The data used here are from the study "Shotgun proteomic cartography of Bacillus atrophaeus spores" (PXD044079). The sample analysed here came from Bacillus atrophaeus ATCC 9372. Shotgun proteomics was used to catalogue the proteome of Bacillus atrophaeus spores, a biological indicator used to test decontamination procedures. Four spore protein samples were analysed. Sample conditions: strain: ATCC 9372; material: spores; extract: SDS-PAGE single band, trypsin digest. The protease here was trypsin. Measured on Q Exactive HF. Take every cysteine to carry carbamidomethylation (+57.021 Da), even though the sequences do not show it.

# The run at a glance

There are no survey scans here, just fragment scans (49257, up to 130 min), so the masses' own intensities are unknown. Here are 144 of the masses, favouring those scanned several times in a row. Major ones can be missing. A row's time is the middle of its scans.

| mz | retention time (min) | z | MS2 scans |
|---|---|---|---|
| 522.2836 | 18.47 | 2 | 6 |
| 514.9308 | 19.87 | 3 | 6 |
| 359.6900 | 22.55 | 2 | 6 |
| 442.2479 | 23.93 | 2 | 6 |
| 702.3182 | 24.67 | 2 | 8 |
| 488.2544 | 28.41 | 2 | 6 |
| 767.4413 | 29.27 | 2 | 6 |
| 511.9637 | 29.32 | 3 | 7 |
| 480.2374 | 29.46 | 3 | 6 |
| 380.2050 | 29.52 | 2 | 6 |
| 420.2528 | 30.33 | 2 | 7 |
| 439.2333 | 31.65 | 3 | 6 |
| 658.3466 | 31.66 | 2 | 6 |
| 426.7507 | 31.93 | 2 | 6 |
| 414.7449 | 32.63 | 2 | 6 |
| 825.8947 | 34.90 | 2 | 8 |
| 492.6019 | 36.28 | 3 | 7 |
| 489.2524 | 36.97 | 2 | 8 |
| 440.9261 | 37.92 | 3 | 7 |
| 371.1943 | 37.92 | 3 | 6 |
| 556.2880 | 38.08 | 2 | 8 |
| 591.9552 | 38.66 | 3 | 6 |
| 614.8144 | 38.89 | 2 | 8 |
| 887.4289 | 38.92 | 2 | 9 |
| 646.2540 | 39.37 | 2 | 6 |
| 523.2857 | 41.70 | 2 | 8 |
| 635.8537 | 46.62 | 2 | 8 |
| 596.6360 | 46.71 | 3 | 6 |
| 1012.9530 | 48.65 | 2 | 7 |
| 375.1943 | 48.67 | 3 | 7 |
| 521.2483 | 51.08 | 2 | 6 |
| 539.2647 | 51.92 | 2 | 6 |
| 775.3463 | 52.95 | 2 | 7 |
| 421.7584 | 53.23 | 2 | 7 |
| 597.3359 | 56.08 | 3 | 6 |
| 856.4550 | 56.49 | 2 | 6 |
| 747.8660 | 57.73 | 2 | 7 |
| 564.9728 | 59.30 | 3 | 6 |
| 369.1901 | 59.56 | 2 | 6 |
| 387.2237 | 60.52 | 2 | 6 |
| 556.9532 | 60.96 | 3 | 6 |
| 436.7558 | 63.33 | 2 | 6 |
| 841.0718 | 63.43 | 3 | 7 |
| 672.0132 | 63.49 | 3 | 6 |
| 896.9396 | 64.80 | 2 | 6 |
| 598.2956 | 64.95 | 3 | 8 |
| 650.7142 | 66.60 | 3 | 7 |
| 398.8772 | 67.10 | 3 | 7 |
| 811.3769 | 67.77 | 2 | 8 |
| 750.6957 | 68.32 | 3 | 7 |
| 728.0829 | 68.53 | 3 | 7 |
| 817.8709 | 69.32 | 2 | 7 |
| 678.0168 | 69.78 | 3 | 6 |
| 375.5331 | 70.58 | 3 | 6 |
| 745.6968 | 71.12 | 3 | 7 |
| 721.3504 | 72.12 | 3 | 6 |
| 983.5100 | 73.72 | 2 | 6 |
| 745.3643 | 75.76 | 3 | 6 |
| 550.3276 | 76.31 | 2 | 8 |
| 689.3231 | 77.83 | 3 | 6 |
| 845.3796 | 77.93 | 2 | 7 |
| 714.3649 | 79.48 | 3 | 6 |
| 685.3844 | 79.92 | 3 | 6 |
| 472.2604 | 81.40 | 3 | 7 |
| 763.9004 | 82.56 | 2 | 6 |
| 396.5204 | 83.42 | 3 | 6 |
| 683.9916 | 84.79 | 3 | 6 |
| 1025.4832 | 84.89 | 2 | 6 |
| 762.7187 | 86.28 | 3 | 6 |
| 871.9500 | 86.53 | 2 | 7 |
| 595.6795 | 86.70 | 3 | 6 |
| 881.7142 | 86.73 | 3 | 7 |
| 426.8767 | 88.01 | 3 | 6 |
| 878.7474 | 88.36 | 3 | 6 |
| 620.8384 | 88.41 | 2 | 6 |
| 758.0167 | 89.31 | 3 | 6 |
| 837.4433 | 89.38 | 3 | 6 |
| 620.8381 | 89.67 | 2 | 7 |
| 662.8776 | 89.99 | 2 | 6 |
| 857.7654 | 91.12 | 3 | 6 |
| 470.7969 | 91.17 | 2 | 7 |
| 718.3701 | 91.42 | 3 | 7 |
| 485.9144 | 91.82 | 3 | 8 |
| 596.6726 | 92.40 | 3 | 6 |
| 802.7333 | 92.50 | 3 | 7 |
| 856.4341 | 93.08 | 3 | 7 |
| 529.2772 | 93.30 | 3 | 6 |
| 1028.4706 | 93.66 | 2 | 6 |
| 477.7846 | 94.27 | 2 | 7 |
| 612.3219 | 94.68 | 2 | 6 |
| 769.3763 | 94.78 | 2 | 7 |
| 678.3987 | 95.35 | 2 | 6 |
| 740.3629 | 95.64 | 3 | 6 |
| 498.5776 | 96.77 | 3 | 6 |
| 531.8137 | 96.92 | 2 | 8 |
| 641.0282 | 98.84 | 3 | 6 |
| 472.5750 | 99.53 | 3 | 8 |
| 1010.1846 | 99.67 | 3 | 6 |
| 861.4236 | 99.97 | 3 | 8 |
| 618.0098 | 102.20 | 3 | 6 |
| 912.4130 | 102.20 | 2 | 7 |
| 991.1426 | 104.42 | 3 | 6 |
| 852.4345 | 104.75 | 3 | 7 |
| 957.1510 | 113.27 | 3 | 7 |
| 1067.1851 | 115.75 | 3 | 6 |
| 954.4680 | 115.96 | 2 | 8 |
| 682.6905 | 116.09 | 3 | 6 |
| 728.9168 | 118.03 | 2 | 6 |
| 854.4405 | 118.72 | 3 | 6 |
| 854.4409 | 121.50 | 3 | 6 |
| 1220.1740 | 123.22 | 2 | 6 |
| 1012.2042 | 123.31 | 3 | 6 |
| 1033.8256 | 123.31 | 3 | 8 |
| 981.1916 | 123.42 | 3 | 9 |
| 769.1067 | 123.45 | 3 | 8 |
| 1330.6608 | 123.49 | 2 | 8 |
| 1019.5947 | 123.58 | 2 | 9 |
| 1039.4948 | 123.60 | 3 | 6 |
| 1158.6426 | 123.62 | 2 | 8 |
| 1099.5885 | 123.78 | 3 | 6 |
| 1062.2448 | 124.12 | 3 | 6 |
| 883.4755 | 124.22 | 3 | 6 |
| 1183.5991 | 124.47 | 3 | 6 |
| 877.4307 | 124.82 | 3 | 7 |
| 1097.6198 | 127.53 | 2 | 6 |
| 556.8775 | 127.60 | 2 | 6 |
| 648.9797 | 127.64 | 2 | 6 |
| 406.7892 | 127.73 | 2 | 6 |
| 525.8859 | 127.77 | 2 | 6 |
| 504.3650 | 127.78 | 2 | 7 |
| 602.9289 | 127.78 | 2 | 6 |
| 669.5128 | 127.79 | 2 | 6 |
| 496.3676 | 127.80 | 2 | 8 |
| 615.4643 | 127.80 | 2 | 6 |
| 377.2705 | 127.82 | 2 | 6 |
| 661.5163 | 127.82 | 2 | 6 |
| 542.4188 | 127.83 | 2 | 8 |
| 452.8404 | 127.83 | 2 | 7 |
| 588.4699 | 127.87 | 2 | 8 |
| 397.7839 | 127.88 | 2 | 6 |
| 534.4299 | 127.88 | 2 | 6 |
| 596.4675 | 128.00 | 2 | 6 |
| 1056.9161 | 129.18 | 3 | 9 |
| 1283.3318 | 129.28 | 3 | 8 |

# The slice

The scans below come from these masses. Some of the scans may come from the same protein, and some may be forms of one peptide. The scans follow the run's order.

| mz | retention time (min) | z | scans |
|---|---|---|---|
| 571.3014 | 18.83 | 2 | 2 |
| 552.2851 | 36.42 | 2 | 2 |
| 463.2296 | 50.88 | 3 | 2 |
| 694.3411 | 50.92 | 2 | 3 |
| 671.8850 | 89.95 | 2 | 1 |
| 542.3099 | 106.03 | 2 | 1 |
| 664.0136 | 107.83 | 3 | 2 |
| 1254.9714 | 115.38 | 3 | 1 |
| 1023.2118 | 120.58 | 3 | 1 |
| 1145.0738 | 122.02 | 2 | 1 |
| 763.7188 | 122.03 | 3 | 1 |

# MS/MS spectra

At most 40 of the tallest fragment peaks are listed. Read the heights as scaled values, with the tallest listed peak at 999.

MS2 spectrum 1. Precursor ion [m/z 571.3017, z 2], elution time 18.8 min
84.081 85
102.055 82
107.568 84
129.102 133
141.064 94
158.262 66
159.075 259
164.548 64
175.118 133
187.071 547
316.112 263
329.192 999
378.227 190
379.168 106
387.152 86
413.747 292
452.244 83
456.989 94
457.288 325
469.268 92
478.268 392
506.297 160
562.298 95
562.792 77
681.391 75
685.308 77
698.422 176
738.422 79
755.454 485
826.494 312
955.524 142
Labelled peaks: y1 175.118, y3 329.192, y4 457.288, y6 698.422, y7 755.454, y7^2 378.227, y8 826.494, y8^2 413.747, y9 955.524, y9^2 478.268, b2 187.071, b3 316.112, b4 387.152, b7 685.308, y6-17 681.391, y7-17 738.422, y9-18^2 469.268, a2 159.075, precursor-18^2 562.298, precursor-17^2 562.792, Imm-K-17 84.081, Imm-E 102.055
Best hit: GEEAGQLKPGR
Probability correct: 99%
Close rivals: none close

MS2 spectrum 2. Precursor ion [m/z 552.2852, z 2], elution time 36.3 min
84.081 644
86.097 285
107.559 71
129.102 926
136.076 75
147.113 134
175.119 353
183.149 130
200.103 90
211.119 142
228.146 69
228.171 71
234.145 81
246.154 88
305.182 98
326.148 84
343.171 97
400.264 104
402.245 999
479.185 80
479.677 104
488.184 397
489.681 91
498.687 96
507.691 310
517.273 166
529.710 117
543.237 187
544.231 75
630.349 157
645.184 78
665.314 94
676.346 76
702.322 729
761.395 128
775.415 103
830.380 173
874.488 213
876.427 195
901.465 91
Labelled peaks: y1 175.119, y4 402.245, y5 517.273, y6 630.349, y7 761.395, y8 876.427, b2 228.146, b3 343.171, b6 702.322, b8 830.380, b2-17 211.119, b3-17 326.148, Imm-L/I 86.097
Best hit: ARDMIDAGVR
Probability correct: 99%
Close rivals: none close
Another precursor seems to contribute: KVVVEEIASK/2 at m/z 551.33, with y1 147.113, b2 228.171, y2 234.145, y3 305.182, y6 676.346, y7 775.415, y8 874.488

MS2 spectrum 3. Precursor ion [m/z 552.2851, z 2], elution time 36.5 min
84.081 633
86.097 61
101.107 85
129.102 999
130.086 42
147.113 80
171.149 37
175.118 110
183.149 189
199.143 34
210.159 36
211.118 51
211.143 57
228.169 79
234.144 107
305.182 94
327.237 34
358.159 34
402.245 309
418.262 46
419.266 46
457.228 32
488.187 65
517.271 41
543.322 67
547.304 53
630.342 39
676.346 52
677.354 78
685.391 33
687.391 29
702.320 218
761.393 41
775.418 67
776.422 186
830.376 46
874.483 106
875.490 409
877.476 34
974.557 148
The same precursor as scan 2 and at about the same time. Shared peaks include scan 2's b6, b8, y1, y4, y5 and y7.
Labelled peaks: y1 175.118, y4 402.245, y5 517.271, y7 761.393, b6 702.320, b8 830.376, b2-17 211.118, Imm-L/I 86.097
Best hit: ARDMIDAGVR
Probability correct: 99%
Close rivals: none close
Another precursor seems to contribute: KVVVEEIASK/2 at m/z 551.33, with y1 147.113, b2 228.169, y2 234.144, y3 305.182, b3 327.237, y4 418.262, y5 547.304, y6 676.346, y7 775.418, y8 874.483

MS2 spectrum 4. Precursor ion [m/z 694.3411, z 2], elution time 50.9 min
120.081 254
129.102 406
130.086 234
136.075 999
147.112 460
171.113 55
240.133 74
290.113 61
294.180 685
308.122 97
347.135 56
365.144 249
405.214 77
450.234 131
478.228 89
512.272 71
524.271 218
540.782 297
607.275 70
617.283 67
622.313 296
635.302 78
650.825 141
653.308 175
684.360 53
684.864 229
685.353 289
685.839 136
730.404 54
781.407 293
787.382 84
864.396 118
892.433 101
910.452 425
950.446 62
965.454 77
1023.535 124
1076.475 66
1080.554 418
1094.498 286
Labelled peaks: y1 147.112, y2 294.180, y4 524.271, y5 653.308, y6 781.407, y7 910.452, y8 1023.535, y8^2 512.272, y9 1080.554, y9^2 540.782, y10^2 622.313, y11^2 650.825, b3 308.122, b4 365.144, b5 478.228, b6 607.275, b9 965.454, b10 1094.498, y1-18 129.102, y1-17 130.086, y3-18 405.214, y5-18 635.302, y7-18 892.433, b3-18 290.113, b4-18 347.135, a5 450.234, internal GL 171.113, Imm-F 120.081, Imm-Y 136.075
Best hit: SGYGLEKETEFK
Probability correct: 99%
Close rivals: none close

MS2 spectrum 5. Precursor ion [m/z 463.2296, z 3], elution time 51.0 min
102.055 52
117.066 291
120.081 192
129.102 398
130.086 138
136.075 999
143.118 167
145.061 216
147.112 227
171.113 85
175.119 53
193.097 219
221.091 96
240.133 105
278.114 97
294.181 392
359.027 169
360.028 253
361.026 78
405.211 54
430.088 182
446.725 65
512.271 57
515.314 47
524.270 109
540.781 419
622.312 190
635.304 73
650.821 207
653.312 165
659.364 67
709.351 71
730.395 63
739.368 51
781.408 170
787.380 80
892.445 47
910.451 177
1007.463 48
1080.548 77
Same neutral mass as scan 4, at another charge and at about the same time. Shared peaks include that scan's y5, y6, y7, y8^2, y9, y9^2, y10^2 and y11^2.
Labelled peaks: y1 147.112, y2 294.181, y4 524.270, y5 653.312, y6 781.408, y7 910.451, y8^2 512.271, y9 1080.548, y9^2 540.781, y10^2 622.312, y11^2 650.821, b2 145.061, y1-18 129.102, y1-17 130.086, y3-18 405.211, y5-18 635.304, y7-18 892.445, y7-18^2 446.725, a2 117.066, internal GL-28 143.118, internal GL 171.113, internal GY-28 193.097, internal GY 221.091, internal GYG 278.114, Imm-E 102.055, Imm-F 120.081, Imm-Y 136.075
Best hit: SGYGLEKETEFK
Probability correct: 99%
Close rivals: none close

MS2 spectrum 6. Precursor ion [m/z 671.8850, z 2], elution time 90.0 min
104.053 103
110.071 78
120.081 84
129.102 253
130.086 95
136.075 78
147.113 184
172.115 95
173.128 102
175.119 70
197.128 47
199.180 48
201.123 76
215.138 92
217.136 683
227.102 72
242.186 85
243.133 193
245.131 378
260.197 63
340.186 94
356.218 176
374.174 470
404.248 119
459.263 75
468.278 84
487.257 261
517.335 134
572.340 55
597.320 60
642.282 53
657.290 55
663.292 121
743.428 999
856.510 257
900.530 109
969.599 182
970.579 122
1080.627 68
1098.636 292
Labelled peaks: y1 147.113, y3 404.248, y4 517.335, y6 743.428, y7 856.510, y8 969.599, y9 1098.636, b2 245.131, b3 374.174, b4 487.257, y1-18 129.102, y1-17 130.086, y9-18 1080.627, a2 217.136, a4 459.263, internal LE-28 215.138, internal PE 227.102, internal IK 242.186, internal LE 243.133, internal LPE 340.186, internal LEL 356.218, internal PEIK 468.278, internal PEIKE 597.320, Imm-M 104.053
Best hit: MLELLPEIKEK
Probability correct: 99%
Close rivals: none close

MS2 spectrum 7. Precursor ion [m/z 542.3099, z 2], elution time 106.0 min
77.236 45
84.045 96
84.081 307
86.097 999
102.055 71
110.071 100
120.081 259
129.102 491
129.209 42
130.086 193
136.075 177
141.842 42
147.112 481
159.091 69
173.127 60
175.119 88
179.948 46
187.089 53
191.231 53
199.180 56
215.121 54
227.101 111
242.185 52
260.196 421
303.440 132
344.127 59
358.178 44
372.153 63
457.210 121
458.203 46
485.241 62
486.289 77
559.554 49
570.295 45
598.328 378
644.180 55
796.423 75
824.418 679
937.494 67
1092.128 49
Labelled peaks: y1 147.112, y2 260.196, y4 486.289, b3 372.153, b4 485.241, b5 598.328, b7 824.418, b8 937.494, y1-18 129.102, y1-17 130.086, y2-18 242.185, a7 796.423, internal PE 227.101, Imm-E-18 84.045, Imm-K-17 84.081, Imm-L/I 86.097, Imm-E 102.055
Best hit: M[Oxidation]LE[Dehydrated]LLPEIK
Probability correct: 85%
Close rivals: none close

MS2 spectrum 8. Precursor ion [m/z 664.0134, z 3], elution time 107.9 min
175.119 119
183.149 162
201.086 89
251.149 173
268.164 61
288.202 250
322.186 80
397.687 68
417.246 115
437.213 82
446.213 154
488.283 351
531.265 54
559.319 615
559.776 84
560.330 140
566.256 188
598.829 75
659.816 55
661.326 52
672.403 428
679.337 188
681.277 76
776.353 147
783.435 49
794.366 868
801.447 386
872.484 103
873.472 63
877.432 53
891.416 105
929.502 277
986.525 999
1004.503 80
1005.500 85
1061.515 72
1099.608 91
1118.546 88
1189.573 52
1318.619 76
Labelled peaks: y1 175.119, y2 288.202, y3 417.246, y4 488.283, y5 559.319, y6 672.403, y7 801.447, y8 872.484, y9 929.502, y10 986.525, y11 1099.608, y12^2 598.829, b2 251.149, b3 322.186, b4 437.213, b5 566.256, b6 679.337, b7 794.366, b7^2 397.687, b8 891.416, b8^2 446.213, b9 1004.503, b10 1061.515, b10^2 531.265, b11 1118.546, b11^2 559.776, b12 1189.573, b13 1318.619, b13^2 659.816, y7-18 783.435, b6-18 661.326, b7-18 776.353, internal AE 201.086, internal PLG 268.164, b9 13C 1005.500
Best hit: IHADEIDPLGGAELAAELR
Probability correct: 98%
Close rivals: none close

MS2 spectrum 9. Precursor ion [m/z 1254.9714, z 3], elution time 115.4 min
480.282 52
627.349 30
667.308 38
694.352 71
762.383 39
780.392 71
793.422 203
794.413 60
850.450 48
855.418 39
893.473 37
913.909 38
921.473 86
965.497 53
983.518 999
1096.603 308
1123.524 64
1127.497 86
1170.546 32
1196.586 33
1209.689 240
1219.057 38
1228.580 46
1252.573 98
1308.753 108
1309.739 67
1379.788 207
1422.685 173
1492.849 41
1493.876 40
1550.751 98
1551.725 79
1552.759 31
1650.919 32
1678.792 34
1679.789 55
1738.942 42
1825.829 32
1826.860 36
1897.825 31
Labelled peaks: y4 480.282, y5 627.349, y9 983.518, y10 1096.603, y11 1209.689, y12 1308.753, y13 1379.788, y14 1492.849, y16 1650.919, b7 694.352, b8 793.422, b9 850.450, b10 921.473, b12 1123.524, b13 1252.573, b15 1422.685, b16 1550.751, b17 1678.792, b18 1825.829, y9-18 965.497, b23-17^2 1127.497, b25-18^2 1219.057, internal PGTTFY 667.308, b17 13C 1679.789
Best hit: AVSADHLVGASDEGIQQM[Oxidation]AESGTIAVLLPGTTFYLGK
Probability correct: 99%
Close rivals: none close

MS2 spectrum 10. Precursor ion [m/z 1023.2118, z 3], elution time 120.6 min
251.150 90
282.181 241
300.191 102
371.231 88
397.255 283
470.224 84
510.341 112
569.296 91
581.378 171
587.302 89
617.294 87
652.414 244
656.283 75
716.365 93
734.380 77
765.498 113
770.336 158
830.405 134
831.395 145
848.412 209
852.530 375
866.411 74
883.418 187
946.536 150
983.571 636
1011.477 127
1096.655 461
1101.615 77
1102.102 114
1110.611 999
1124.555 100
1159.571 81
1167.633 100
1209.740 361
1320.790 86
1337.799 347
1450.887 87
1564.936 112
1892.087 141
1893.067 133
Labelled peaks: y3 397.255, y4 510.341, y5 581.378, y6 652.414, y7 765.498, y8 852.530, y9 983.571, y10 1096.655, y11 1209.740, y12 1337.799, y13 1450.887, y14 1564.936, y17 1892.087, y17^2 946.536, y21^2 1110.611, y22^2 1167.633, b3 300.191, b4 371.231, b6 587.302, b7 734.380, b8 848.412, y21-18^2 1101.615, y21-17^2 1102.102, b3-18 282.181, b6-18 569.296, b7-18 716.365, b8-18 830.405, b8-17 831.395, internal LH 251.150
Best hit: VSLATDFNPGSSPTENIQLIMSIAALHLK
Probability correct: 99%
Close rivals: none close

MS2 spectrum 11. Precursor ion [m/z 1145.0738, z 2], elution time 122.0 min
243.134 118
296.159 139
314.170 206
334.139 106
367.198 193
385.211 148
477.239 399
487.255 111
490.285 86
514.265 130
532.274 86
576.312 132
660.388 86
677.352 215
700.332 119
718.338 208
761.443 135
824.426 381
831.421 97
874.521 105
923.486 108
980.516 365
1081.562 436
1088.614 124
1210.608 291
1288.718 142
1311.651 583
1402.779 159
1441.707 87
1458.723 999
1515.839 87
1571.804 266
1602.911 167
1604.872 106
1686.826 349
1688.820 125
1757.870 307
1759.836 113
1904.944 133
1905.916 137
Labelled peaks: y4 477.239, y5 576.312, y6 677.352, y7 824.426, y8 923.486, y9 980.516, y10 1081.562, y11 1210.608, y12 1311.651, y13 1458.723, y14 1571.804, y15 1686.826, y16 1757.870, y17 1904.944, b2 243.134, b3 314.170, b4 385.211, b5 532.274, b7 718.338, b8 831.421, y13-17 1441.707, b3-18 296.159, b4-18 367.198, b5-18 514.265, b7-18 700.332, internal FAD 334.139
Best hit: ELAAFADIFTETGVFTVSQSR
Probability correct: 99%
Close rivals: none close
Another precursor seems to contribute: VSGITDLSLNSIDVLTGIETLK/2 at m/z 1144.64, with y4 490.285, y6 660.388, y7 761.443, y8 874.521, y10 1088.614, y13 1402.779

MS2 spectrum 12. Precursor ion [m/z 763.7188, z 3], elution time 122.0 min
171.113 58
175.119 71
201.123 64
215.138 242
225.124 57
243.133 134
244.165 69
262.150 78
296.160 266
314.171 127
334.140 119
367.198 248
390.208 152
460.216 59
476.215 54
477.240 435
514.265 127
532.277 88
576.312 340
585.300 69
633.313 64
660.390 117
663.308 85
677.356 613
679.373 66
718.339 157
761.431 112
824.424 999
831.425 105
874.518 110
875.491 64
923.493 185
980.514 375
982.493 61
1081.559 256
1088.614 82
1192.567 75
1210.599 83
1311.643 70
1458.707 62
Same neutral mass as scan 11, at another charge and at about the same time. The peaks in common include that scan's y6, y7, y8, y9, y10, y11, y12 and y13.
Labelled peaks: y1 175.119, y2 262.150, y3 390.208, y4 477.240, y5 576.312, y6 677.356, y7 824.424, y8 923.493, y9 980.514, y10 1081.559, y11 1210.599, y12 1311.643, y13 1458.707, b2 243.133, b3 314.171, b5 532.277, b7 718.339, b8 831.425, y4-17 460.216, b2-18 225.124, b3-18 296.160, b4-18 367.198, b5-18 514.265, b6-18 585.300, a2 215.138, internal TV 201.123, internal FAD 334.140
Best hit: ELAAFADIFTETGVFTVSQSR
Probability correct: 99%
Close rivals: none close

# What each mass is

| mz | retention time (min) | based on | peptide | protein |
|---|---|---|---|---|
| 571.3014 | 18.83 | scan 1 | GEEAGQLKPGR | hutI |
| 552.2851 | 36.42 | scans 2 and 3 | ARDMIDAGVR | hutI |
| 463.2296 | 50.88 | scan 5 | SGYGLEKETEFK | hutI |
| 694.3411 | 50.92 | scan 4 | SGYGLEKETEFK | hutI |
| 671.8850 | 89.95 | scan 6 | MLELLPEIKEK | hutI |
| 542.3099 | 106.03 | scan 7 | M[Oxidation]LE[Dehydrated]LLPEIK | hutI |
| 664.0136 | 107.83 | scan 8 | IHADEIDPLGGAELAAELR | hutI |
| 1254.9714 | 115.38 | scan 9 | AVSADHLVGASDEGIQQM[Oxidation]AESGTIAVLLPGTTFYLGK | hutI |
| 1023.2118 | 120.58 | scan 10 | VSLATDFNPGSSPTENIQLIMSIAALHLK | hutI |
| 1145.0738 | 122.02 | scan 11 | ELAAFADIFTETGVFTVSQSR | hutI |
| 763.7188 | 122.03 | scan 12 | ELAAFADIFTETGVFTVSQSR | hutI |

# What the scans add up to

- Scans 1, 2, 3, 4, 5, 6, 7, 8, 9, 10, 11 and 12: 9 peptides of Imidazolonepropionase (hutI, A0ABN3ZFY3). These scans cover residues 150-161, 202-233, 248-303, 309-347 and 368-378 of its 421 residues.